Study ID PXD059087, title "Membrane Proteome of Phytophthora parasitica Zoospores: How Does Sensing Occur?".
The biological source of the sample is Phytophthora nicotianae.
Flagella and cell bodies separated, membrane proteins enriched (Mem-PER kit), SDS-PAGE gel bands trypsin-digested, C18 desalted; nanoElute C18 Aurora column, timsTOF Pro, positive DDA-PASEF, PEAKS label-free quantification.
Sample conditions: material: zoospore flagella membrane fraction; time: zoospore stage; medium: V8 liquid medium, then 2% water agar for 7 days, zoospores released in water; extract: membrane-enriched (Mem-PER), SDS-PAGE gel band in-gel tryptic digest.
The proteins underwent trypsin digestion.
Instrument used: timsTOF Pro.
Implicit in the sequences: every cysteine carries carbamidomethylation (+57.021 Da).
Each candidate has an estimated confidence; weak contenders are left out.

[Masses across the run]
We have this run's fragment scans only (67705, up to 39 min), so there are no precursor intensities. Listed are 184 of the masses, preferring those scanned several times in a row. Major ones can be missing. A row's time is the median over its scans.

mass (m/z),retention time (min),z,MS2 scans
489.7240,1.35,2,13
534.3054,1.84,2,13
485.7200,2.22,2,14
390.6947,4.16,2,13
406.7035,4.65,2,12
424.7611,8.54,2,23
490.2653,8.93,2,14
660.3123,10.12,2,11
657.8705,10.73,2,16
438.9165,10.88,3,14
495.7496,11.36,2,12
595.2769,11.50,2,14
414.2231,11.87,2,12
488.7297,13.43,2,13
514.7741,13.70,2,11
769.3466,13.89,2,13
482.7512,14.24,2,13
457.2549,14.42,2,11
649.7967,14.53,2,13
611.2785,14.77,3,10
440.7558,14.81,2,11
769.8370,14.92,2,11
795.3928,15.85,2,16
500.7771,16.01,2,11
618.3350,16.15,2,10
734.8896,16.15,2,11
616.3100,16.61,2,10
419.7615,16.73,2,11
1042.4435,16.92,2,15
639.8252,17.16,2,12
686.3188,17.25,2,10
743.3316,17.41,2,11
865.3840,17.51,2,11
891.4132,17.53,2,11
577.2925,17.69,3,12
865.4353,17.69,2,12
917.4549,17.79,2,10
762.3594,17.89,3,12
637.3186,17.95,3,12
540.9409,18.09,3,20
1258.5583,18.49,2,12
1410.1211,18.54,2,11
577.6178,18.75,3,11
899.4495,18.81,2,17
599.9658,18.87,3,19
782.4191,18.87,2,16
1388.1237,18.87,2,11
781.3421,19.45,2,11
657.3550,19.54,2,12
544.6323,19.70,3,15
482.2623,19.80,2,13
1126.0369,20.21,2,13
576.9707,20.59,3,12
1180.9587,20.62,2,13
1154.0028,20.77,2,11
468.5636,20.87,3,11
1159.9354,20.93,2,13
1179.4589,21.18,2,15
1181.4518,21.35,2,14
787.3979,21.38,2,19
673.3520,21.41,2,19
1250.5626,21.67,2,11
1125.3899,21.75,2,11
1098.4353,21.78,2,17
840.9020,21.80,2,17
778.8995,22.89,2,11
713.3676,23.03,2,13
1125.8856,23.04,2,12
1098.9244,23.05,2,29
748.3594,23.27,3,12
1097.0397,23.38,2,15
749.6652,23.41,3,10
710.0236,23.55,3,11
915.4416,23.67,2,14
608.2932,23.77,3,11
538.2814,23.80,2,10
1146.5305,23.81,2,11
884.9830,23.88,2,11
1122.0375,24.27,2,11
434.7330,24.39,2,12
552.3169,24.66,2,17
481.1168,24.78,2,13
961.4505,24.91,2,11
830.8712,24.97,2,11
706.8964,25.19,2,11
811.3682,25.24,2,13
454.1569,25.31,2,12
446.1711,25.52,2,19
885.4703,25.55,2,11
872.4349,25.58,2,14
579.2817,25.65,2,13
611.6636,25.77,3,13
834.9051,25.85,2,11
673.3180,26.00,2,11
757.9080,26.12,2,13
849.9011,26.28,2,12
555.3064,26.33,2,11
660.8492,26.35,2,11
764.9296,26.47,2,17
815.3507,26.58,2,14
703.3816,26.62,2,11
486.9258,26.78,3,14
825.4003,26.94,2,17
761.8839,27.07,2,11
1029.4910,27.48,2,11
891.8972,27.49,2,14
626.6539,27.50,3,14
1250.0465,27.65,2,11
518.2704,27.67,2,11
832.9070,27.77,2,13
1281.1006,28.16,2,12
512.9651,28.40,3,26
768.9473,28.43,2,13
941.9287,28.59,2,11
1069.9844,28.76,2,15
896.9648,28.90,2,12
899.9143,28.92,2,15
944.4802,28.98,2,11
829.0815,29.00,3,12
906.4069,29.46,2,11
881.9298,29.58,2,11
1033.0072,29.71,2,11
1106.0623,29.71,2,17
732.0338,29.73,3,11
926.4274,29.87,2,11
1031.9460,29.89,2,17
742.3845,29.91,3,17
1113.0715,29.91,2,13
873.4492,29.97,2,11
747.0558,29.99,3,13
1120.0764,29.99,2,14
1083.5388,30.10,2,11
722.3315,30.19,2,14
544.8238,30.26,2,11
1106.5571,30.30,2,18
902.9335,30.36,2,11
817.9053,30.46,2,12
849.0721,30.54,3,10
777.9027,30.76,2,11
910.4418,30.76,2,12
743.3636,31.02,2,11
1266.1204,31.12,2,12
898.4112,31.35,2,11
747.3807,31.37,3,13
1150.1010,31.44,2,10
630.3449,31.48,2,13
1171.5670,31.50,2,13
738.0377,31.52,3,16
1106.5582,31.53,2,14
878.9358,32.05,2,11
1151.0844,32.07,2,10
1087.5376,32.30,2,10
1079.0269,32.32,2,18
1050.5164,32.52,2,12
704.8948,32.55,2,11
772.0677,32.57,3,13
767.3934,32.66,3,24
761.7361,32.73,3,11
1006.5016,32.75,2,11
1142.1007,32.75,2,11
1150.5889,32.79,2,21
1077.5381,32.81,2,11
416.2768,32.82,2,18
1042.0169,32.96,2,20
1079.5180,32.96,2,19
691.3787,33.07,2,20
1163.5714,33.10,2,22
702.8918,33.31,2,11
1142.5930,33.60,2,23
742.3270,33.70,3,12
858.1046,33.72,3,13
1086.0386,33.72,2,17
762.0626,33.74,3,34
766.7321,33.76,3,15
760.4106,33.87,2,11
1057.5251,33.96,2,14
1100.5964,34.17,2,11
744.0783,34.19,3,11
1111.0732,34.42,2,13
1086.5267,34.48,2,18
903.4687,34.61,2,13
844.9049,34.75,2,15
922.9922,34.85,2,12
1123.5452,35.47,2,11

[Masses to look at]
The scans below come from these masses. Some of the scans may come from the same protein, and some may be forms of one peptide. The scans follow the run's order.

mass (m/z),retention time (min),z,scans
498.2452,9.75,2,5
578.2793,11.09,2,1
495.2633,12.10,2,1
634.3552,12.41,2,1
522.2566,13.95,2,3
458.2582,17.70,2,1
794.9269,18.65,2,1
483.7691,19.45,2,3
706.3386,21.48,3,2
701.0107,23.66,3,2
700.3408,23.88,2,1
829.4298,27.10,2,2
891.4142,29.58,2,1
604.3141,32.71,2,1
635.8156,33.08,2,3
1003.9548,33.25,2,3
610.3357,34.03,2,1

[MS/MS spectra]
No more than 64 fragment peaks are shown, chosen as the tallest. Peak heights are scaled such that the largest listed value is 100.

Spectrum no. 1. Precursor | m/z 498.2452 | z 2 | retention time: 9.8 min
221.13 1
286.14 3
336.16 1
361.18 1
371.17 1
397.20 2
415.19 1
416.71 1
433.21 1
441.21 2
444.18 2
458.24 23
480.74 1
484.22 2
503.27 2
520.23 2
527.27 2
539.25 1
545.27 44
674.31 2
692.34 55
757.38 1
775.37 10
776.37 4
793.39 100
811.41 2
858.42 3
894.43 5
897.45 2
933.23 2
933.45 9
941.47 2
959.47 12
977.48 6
Leading candidate: TTTFSPEGR - 0.99
Fragment assignments: {"b3-H2O": 286.14, "internal TFS": 336.16, "y3": 361.18, "y7(2+)": 397.20, "b4-H2O": 433.21, "y4-NH3": 441.21, "y4": 458.24, "y5": 545.27, "y6": 692.34, "y7-H2O": 775.37, "y7-NH3": 776.37, "y7": 793.39, "y8": 894.43}

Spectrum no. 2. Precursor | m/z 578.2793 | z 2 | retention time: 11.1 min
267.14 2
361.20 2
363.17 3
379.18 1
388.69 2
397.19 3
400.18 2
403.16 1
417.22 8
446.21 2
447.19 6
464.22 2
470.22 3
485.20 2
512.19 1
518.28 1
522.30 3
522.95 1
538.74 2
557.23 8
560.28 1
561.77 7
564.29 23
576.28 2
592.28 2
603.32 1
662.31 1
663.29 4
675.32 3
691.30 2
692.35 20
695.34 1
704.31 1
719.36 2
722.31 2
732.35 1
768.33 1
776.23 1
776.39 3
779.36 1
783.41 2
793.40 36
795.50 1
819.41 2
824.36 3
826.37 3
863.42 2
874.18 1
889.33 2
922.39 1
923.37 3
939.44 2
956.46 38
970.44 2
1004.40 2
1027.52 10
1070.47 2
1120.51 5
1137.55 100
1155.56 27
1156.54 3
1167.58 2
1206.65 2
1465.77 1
Leading candidate: QAYTQFGGQR - 0.99
Fragment assignments: {"b3": 363.17, "y7-NH3(2+)": 388.69, "y4": 417.22, "b4-H2O": 446.21, "b4-NH3": 447.19, "b4": 464.22, "y8-NH3(2+)": 470.22, "y5": 564.29, "b5": 592.28, "y6-NH3": 675.32, "y6": 692.35, "b6-NH3": 722.31, "y7": 793.40, "y8-NH3": 939.44, "y8": 956.46, "precursor": 1155.56}

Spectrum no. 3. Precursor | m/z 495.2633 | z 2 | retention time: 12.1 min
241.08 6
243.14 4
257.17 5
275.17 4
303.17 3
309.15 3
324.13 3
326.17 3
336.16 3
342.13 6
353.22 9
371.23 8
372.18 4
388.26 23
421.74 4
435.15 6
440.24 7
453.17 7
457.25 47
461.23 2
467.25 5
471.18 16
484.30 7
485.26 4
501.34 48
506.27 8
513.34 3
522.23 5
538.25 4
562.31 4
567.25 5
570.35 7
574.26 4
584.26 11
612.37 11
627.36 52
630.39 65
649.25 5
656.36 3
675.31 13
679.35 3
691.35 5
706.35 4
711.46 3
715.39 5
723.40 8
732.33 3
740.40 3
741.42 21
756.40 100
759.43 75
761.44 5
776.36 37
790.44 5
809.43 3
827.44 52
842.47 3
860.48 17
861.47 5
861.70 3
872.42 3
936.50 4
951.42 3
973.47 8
Leading candidate: ETEELLQK - 0.99
Fragment assignments: {"y2": 275.17, "b3-H2O": 342.13, "y3-NH3": 371.23, "y3": 388.26, "y7-H2O(2+)": 421.74, "b4-H2O": 471.18, "internal EELL": 485.26, "y4": 501.34, "b5-H2O": 584.26, "y5-H2O": 612.37, "y5": 630.39, "y6-H2O": 741.42, "y6": 759.43, "y7-H2O": 842.47, "y7": 860.48}
Probably mixed in: YAEGLPNAR (2+), giving y4 457.25, y6 627.36, y7 756.40, y8 827.44

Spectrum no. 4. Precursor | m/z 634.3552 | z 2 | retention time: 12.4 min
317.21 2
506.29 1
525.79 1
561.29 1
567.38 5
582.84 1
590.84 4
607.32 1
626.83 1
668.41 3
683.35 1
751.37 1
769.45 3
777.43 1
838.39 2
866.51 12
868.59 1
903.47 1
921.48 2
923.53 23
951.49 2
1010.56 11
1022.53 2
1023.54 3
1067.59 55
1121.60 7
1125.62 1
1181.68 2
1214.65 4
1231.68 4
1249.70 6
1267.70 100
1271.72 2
Leading candidate: SLGSGPTTHLAVK - 0.99
Fragment assignments: {"y3": 317.21, "y12(2+)": 590.84, "y6": 668.41, "b8-H2O": 683.35, "y7": 769.45, "y8": 866.51, "y9": 923.53, "b10": 951.49, "y10": 1010.56, "b11": 1022.53, "y11": 1067.59, "b12": 1121.60, "precursor": 1267.70}

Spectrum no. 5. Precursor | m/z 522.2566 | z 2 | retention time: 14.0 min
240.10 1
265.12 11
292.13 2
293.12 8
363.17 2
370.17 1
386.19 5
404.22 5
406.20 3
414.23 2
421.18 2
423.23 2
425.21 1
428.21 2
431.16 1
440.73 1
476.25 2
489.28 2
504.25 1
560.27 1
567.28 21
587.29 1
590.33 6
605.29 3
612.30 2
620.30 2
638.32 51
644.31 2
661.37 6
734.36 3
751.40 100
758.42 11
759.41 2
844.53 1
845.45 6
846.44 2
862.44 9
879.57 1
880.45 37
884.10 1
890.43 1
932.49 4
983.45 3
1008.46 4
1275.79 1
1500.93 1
Leading candidate: YELAYQEK - 0.90
Fragment assignments: {"a2": 265.12, "internal YQ": 292.13, "b2": 293.12, "y3": 404.22, "b3": 406.20, "y7(2+)": 440.73, "y4": 567.28, "y5-H2O": 620.30, "y5": 638.32, "y6": 751.40, "y7-H2O": 862.44, "y7": 880.45}

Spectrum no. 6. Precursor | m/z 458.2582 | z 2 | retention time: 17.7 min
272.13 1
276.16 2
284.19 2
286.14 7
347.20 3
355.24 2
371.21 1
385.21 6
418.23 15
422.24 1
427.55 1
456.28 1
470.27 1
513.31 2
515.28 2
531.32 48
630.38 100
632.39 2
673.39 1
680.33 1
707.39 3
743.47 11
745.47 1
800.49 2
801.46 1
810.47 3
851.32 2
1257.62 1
Leading candidate: DGIVIAAEK - 0.90
Fragment assignments: {"internal AAE": 272.13, "y2": 276.16, "b3": 286.14, "y3": 347.20, "internal VIAA": 355.24, "b4": 385.21, "y4": 418.23, "y5-H2O": 513.31, "y5": 531.32, "y6": 630.38, "y7": 743.47, "y8": 800.49}

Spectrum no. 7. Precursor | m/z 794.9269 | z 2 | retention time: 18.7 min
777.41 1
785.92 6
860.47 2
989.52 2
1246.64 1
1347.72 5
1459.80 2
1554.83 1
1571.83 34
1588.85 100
Leading candidate: QLTEKETEELLQK - 0.90
Fragment assignments: {"precursor-H2O(2+)": 785.92, "y7": 860.47, "y8": 989.52, "y10": 1246.64, "y11": 1347.72, "precursor": 1588.85}

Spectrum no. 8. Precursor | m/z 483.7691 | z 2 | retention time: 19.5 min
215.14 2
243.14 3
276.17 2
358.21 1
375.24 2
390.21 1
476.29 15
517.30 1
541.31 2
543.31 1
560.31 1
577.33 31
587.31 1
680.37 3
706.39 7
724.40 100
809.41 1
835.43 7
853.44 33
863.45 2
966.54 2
Leading candidate: LEFTTVTR - 0.99
Fragment assignments: {"a2": 215.14, "b2": 243.14, "y2": 276.17, "y3-NH3": 358.21, "y3": 375.24, "b3": 390.21, "y4": 476.29, "y5-NH3": 560.31, "y5": 577.33, "y6-H2O": 706.39, "y6": 724.40, "y7-H2O": 835.43, "y7": 853.44}

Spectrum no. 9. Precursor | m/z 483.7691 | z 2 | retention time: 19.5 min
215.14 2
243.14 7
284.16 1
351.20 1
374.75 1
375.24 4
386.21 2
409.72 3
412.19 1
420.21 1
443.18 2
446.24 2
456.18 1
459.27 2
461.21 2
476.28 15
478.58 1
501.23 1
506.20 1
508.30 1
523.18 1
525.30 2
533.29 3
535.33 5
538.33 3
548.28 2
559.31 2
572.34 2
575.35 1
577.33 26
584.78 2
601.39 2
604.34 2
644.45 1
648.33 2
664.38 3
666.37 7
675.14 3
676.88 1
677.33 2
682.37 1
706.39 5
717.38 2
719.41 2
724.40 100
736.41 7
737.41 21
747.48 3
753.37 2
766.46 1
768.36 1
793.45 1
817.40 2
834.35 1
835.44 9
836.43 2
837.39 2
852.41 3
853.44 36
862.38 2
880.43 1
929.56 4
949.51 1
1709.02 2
The same precursor as scan 8 and at about the same time. Shared peaks include scan 8's b2, y3, y4, y5, y6 and y7.
Leading candidate: LEFTTVTR - 0.99
Fragment assignments: {"a2": 215.14, "b2": 243.14, "y3": 375.24, "y4": 476.28, "y5-H2O": 559.31, "y5": 577.33, "y6-H2O": 706.39, "y6": 724.40, "y7-H2O": 835.44, "y7": 853.44}

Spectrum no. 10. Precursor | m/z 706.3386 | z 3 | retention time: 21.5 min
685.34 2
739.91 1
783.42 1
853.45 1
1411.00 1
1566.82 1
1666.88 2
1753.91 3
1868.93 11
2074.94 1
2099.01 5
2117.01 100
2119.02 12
Leading candidate: TM[Oxidation]DSTSPSAEKLEFTTVTR - 0.90
Fragment assignments: {"y13(2+)": 739.91, "y14(2+)": 783.42, "y7": 853.45, "y15": 1666.88, "y16": 1753.91, "y17": 1868.93, "precursor": 2117.01}

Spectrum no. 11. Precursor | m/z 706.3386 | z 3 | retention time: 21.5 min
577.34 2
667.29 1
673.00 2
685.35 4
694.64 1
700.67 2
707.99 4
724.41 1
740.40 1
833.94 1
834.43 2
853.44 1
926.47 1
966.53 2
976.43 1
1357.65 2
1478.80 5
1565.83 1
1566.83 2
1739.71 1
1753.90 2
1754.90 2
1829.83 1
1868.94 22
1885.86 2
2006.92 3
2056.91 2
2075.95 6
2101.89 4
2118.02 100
The same precursor as scan 10 and at about the same time. Recurring here: that scan's y7, y16 and y17.
Leading candidate: TM[Oxidation]DSTSPSAEKLEFTTVTR - 0.99
Fragment assignments: {"y5": 577.34, "precursor-NH3(3+)": 700.67, "y6": 724.41, "y15(2+)": 833.94, "y7": 853.44, "y17-NH3(2+)": 926.47, "y8": 966.53, "y13": 1478.80, "y14": 1565.83, "y14 M+1": 1566.83, "y16": 1753.90, "y16 M+1": 1754.90, "y17": 1868.94}

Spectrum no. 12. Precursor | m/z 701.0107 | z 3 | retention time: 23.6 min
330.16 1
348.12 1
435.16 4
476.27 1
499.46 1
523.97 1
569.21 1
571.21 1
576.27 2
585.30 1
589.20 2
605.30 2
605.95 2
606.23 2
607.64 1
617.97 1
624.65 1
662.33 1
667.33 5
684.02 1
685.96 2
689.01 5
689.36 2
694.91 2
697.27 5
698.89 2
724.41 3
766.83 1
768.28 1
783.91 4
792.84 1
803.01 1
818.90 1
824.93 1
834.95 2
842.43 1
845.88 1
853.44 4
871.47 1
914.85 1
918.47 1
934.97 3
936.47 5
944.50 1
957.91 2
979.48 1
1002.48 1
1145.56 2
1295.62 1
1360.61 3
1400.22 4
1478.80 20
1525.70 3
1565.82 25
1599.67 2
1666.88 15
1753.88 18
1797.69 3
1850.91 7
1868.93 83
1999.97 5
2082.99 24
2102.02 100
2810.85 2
Against scan 10, this peptide measures about 15.98 Da lighter. Shared peaks include scan 10's y7, y15, y16 and y17.
Leading candidate: TMDSTSPSAEKLEFTTVTR - 0.90
Fragment assignments: {"b3": 348.12, "b4": 435.16, "y16(3+)": 585.30, "y18(3+)": 667.33, "y15-H2O(2+)": 824.93, "y7": 853.44, "y17(2+)": 934.97, "b13-NH3": 1360.61, "y13": 1478.80, "y14": 1565.82, "y15": 1666.88, "y16": 1753.88, "y17-H2O": 1850.91, "y17": 1868.93, "y18": 1999.97}

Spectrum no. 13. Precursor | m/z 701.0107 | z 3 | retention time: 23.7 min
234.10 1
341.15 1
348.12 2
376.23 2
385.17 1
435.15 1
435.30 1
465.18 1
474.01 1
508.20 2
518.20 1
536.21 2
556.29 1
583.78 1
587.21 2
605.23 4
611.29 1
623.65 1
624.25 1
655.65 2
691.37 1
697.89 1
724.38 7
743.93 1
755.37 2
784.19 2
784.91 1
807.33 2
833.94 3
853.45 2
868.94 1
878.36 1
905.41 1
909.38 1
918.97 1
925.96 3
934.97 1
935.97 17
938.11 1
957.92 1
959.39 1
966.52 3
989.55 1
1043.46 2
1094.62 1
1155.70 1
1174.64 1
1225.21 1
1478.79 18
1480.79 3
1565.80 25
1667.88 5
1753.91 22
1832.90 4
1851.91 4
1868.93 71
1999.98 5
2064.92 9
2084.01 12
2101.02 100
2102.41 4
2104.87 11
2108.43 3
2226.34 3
Same precursor as scan 12 and at about the same time. Shared peaks include scan 12's b3, b4, y7, y13, y16, y17, y17(2+) and y18.
Leading candidate: TMDSTSPSAEKLEFTTVTR - 0.99
Fragment assignments: {"b3": 348.12, "b4": 435.15, "b5-H2O": 518.20, "b5": 536.21, "b6-H2O": 605.23, "y17(3+)": 623.65, "y12(2+)": 691.37, "b8": 807.33, "y15(2+)": 833.94, "y7": 853.45, "y16-NH3(2+)": 868.94, "b9": 878.36, "y17-H2O(2+)": 925.96, "y17(2+)": 934.97, "y8": 966.52, "y9": 1094.62, "y13": 1478.79, "y16": 1753.91, "y17-NH3": 1851.91, "y17": 1868.93, "y18": 1999.98, "precursor": 2101.02}

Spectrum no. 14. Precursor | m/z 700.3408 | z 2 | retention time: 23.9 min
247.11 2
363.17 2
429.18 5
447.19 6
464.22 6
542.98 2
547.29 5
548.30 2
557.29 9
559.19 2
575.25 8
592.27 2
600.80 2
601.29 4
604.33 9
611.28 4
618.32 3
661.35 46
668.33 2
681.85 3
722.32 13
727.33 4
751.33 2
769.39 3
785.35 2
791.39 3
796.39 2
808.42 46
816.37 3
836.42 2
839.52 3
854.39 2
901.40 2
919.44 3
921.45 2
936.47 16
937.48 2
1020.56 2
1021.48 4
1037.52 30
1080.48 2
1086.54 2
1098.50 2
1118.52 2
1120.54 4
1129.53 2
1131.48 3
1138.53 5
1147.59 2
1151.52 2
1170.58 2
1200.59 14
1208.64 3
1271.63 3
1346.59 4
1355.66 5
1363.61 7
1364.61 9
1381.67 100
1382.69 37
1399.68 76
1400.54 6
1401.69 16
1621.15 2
Relative to scan 2, this peptide measures about 244.12 Da heavier. Recurring here: that scan's b3, b4 and b5. Moved by the same mass: scan 2's y4 to 661.35 (y6 here), y5 to 808.42 (y7 here), y6 to 936.47 (y8 here), y7 to 1037.52 (y9 here), y8 to 1200.59 (y10 here).
Leading candidate: QAYTQFGGQRPF - 0.99
Fragment assignments: {"b3": 363.17, "b4-NH3": 447.19, "b4": 464.22, "y4": 547.29, "b5-NH3": 575.25, "b5": 592.27, "y10(2+)": 600.80, "y5": 604.33, "y6": 661.35, "b6-NH3": 722.32, "y7-NH3": 791.39, "y7": 808.42, "y8-NH3": 919.44, "y8": 936.47, "y9": 1037.52, "b10-NH3": 1120.54, "y10": 1200.59, "y11": 1271.63, "precursor": 1399.68}

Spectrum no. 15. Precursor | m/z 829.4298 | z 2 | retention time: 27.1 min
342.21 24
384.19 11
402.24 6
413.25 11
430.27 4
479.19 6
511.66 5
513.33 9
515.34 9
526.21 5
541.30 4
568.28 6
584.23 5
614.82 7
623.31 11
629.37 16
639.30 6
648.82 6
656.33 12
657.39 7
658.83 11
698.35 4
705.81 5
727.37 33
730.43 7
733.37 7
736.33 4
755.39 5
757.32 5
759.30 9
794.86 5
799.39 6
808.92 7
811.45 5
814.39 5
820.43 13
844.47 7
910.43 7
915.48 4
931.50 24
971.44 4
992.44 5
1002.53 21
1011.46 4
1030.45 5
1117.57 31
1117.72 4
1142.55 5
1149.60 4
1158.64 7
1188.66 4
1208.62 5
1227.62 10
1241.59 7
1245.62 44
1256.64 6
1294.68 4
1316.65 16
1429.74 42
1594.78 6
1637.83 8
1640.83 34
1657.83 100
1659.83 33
Leading candidate: DLLAQDASNTNLQVR - 0.99
Fragment assignments: {"b3": 342.21, "y3": 402.24, "y4": 515.34, "b5": 541.30, "y11(2+)": 623.31, "y5": 629.37, "b6-NH3": 639.30, "b6": 656.33, "y12(2+)": 658.83, "b7": 727.37, "y6": 730.43, "b8": 814.39, "precursor-H2O(2+)": 820.43, "y7": 844.47, "b9-H2O": 910.43, "y8": 931.50, "y9": 1002.53, "b10-H2O": 1011.46, "y10": 1117.57, "y11-H2O": 1227.62, "y11": 1245.62, "y12": 1316.65, "y13": 1429.74}

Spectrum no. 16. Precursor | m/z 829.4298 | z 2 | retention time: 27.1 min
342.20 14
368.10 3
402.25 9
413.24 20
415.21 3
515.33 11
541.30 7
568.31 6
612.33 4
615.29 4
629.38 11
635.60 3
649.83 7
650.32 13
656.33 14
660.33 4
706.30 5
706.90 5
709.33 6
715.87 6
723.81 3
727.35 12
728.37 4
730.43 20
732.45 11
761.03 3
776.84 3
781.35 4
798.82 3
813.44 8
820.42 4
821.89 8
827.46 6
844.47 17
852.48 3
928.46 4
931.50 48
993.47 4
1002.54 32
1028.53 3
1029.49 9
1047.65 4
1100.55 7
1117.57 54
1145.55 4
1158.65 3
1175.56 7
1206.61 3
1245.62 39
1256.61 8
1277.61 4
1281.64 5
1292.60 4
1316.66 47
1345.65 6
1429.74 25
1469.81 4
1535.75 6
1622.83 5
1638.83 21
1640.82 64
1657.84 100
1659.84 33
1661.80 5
Same precursor as scan 15 and at about the same time. Shared peaks include scan 15's y6, y7, y8, y9, y10, y11, y12 and y13.
Leading candidate: DLLAQDASNTNLQVR - 0.99
Fragment assignments: {"b3": 342.20, "y3": 402.25, "b4": 413.24, "y4": 515.33, "b5": 541.30, "y5": 629.38, "y12-H2O(2+)": 649.83, "y12-NH3(2+)": 650.32, "b6": 656.33, "b7": 727.35, "y6": 730.43, "precursor-H2O(2+)": 820.42, "y7": 844.47, "y8": 931.50, "y9": 1002.54, "b10": 1029.49, "y10-NH3": 1100.55, "y10": 1117.57, "y11": 1245.62, "b12": 1256.61, "y12": 1316.66, "y13": 1429.74}

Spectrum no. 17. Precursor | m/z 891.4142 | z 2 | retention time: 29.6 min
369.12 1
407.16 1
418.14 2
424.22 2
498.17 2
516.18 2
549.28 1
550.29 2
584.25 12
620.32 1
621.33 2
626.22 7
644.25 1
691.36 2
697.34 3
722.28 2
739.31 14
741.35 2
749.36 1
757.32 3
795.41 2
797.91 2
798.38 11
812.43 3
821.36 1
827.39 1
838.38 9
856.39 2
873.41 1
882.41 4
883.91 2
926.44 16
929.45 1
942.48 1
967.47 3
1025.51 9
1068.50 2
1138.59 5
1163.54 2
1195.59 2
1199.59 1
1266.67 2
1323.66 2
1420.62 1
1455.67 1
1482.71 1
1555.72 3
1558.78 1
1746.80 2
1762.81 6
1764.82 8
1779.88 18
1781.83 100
Leading candidate: EPCEQLVQTICNYK - 0.99
Fragment assignments: {"b3-H2O": 369.12, "internal CEQ": 418.14, "y3": 424.22, "b4-H2O": 498.17, "b4": 516.18, "y4": 584.25, "b5-H2O": 626.22, "b5": 644.25, "y5": 697.34, "b6-H2O": 739.31, "b6": 757.32, "y6": 798.38, "b7-H2O": 838.38, "b7": 856.39, "precursor-H2O(2+)": 882.41, "y7": 926.44, "y8": 1025.51, "y9": 1138.59, "y10": 1266.67, "y12": 1555.72, "precursor": 1781.83}

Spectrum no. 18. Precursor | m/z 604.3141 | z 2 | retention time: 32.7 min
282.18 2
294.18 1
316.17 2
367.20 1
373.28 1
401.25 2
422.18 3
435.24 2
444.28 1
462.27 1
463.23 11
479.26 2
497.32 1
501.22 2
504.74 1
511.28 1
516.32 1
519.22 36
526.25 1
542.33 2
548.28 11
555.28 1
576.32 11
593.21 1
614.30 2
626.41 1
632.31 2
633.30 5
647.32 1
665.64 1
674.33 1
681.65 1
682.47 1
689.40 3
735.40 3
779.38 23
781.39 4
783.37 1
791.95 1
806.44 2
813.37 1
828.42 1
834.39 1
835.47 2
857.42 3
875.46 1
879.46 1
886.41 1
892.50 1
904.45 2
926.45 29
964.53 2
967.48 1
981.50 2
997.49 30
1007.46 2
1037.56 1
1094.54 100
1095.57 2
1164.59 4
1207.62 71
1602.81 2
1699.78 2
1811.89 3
Leading candidate: IPAFFIPCDK - 0.99
Fragment assignments: {"b3": 282.18, "internal PAF": 316.17, "y3": 422.18, "y4-H2O": 501.22, "y4": 519.22, "b5": 576.32, "y5-H2O": 614.30, "y5": 632.31, "b6": 689.40, "y6": 779.38, "y7": 926.45, "y8": 997.49, "y9": 1094.54, "precursor": 1207.62}

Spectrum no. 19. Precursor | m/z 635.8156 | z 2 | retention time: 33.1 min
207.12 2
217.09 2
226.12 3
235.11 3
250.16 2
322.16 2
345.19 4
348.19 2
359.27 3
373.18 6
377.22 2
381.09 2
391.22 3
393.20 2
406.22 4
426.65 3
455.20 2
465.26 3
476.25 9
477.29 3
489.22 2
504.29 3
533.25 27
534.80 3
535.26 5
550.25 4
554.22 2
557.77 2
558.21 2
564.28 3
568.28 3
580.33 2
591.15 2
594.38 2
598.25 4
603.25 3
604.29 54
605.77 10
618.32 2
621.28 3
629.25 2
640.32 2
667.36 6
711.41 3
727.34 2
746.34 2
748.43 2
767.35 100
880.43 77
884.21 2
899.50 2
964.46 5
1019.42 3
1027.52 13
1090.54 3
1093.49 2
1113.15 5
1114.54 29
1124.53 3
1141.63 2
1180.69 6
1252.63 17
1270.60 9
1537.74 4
Leading candidate: GVSFLYAGWDR - 0.99
Fragment assignments: {"b3-H2O": 226.12, "internal SF": 235.11, "internal SFL": 348.19, "b4-H2O": 373.18, "b5": 504.29, "y4": 533.25, "y9(2+)": 557.77, "y5": 604.29, "y6": 767.35, "y7": 880.43, "y8": 1027.52, "y9": 1114.54}

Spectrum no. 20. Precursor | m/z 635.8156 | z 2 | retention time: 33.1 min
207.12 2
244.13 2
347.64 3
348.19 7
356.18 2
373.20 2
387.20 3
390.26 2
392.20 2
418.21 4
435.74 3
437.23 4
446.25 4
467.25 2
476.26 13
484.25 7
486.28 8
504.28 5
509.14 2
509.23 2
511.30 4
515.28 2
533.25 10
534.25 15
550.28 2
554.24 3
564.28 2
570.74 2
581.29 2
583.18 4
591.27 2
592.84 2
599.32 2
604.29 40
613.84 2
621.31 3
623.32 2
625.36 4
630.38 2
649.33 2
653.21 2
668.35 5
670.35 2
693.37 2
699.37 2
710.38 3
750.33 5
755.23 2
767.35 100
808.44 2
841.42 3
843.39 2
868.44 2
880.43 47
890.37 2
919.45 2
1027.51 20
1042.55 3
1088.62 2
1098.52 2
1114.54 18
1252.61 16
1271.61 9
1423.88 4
The same precursor as scan 19 and at about the same time. The peaks in common include that scan's b5, y4, y5, y6, y7, y8 and y9.
Leading candidate: GVSFLYAGWDR - 0.99
Fragment assignments: {"b3": 244.13, "b5-H2O": 486.28, "b5": 504.28, "y4": 533.25, "y5": 604.29, "b6-H2O": 649.33, "y6-NH3": 750.33, "y6": 767.35, "y7": 880.43, "y8": 1027.51, "y9": 1114.54}

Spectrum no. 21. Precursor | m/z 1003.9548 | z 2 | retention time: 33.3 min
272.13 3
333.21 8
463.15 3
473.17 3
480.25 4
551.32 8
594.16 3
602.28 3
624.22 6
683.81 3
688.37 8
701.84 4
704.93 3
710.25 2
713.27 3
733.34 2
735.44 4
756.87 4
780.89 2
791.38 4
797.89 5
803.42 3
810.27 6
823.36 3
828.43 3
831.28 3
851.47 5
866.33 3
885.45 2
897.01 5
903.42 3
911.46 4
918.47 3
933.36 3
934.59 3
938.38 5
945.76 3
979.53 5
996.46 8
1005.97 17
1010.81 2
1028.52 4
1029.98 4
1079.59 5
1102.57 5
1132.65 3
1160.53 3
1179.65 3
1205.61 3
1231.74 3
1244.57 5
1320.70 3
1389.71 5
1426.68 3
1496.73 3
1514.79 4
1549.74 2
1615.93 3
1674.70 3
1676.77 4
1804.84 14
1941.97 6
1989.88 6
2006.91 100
Leading candidate: SDYEEGM[Oxidation]TVEDALAFSVK - 0.90
Fragment assignments: {"y3": 333.21, "y5": 551.32, "b5": 624.22, "y7": 735.44, "y14(2+)": 756.87, "b7-H2O": 810.27, "y9": 979.53, "y11": 1179.65, "b15": 1674.70, "y16": 1804.84, "precursor": 2006.91}

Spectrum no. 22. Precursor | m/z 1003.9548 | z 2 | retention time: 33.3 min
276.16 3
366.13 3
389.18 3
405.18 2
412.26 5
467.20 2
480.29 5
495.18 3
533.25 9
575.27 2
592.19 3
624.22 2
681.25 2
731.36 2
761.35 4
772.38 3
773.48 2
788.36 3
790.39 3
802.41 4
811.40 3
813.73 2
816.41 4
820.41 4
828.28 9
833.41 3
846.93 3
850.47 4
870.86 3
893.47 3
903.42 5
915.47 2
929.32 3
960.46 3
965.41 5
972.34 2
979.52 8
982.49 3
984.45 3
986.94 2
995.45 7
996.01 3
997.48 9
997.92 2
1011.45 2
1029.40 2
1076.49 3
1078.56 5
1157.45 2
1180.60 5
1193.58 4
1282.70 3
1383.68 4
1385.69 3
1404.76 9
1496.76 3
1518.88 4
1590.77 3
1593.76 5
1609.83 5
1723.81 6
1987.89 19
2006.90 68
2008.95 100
Leading candidate: SDYEEGM[Oxidation]TVEDALAFSVK - 0.90
Fragment assignments: {"b3": 366.13, "y4": 480.29, "b4": 495.18, "b5": 624.22, "b6": 681.25, "b7": 828.28, "y8": 850.47, "b8": 929.32, "y9": 979.52, "precursor-NH3(2+)": 995.45, "y10": 1078.56, "b10": 1157.45, "y13": 1383.68, "precursor": 2006.90}

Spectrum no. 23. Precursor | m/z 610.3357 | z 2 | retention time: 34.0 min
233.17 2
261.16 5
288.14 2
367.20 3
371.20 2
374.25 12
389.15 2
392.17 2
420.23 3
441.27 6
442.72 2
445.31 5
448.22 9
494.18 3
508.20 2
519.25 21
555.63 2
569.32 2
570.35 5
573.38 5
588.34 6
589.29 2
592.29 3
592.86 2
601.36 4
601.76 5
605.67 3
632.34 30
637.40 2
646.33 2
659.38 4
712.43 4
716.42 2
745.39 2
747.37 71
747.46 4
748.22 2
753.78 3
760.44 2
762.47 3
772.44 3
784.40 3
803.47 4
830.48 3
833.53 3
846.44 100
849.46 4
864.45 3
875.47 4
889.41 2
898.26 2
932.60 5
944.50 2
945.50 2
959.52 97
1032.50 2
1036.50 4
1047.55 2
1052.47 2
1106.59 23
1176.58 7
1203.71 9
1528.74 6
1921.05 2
Leading candidate: LFLVDLAGSER - 0.99
Fragment assignments: {"b2": 261.16, "b3": 374.25, "y4": 448.22, "y5": 519.25, "b5": 588.34, "y6": 632.34, "y7": 747.37, "y8": 846.44, "y9": 959.52, "y10": 1106.59}

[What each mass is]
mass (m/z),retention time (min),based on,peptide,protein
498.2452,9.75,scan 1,TTTFSPEGR,Sodium/potassium-transporting ATPase subunit alpha-2 (A0A0W8DG73)
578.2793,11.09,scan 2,QAYTQFGGQR,Sodium/potassium-transporting ATPase subunit alpha-2 (A0A0W8DG73)
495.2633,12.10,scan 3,ETEELLQK,Sodium/potassium-transporting ATPase subunit alpha-2 (A0A0W8DG73)
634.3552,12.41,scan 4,SLGSGPTTHLAVK,AB hydrolase-1 domain-containing protein (W2G1L9)
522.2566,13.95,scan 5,YELAYQEK,Sodium/potassium-transporting ATPase subunit alpha-2 (A0A0W8DG73)
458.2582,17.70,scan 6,DGIVIAAEK,Sodium/potassium-transporting ATPase subunit alpha-2 (A0A0W8DG73)
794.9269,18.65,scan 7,QLTEKETEELLQK,Sodium/potassium-transporting ATPase subunit alpha-2 (A0A0W8DG73)
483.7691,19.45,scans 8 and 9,LEFTTVTR,Sodium/potassium-transporting ATPase subunit alpha-2 (A0A0W8DG73)
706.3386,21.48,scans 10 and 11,TM[Oxidation]DSTSPSAEKLEFTTVTR,Sodium/potassium-transporting ATPase subunit alpha-2 (A0A0W8DG73)
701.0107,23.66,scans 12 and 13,TMDSTSPSAEKLEFTTVTR,Sodium/potassium-transporting ATPase subunit alpha-2 (A0A0W8DG73)
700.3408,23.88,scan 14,QAYTQFGGQRPF,Sodium/potassium-transporting ATPase subunit alpha-2 (A0A0W8DG73)
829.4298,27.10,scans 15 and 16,DLLAQDASNTNLQVR,Kinesin protein (A0A0W8C9E2)
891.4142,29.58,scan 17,EPCEQLVQTICNYK,Sodium/potassium-transporting ATPase subunit alpha-2 (A0A0W8DG73)
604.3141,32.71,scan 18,IPAFFIPCDK,AB hydrolase-1 domain-containing protein (W2G1L9)
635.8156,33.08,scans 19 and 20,GVSFLYAGWDR,Sodium/potassium-transporting ATPase subunit alpha-2 (A0A0W8DG73)
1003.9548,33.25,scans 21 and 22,SDYEEGM[Oxidation]TVEDALAFSVK,Sodium/potassium-transporting ATPase subunit alpha-2 (A0A0W8DG73)
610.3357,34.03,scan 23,LFLVDLAGSER,Kinesin protein (A0A0W8C9E2)

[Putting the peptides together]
- Scans 1, 2, 3, 5, 6, 7, 8, 9, 10, 11, 12, 13, 14, 17, 19, 20, 21 and 22: 12 peptides of Sodium/potassium-transporting ATPase subunit alpha-2 (AM588_10010009, A0A0W8DG73). These scans cover residues 450-458, 482-490, 538-582, 618-635, 640-658 and 668-680 of its 691 residues.
- Scans 4 and 18: 2 peptides of AB hydrolase-1 domain-containing protein (L914_17114, W2G1L9). These scans cover residues 34-43 and 124-136 of its 272 residues.
- Scans 15, 16 and 23: 2 peptides of Kinesin protein (AM587_10012114, A0A0W8C9E2). These scans cover residues 1052-1066 and 1136-1146 of its 1247 residues.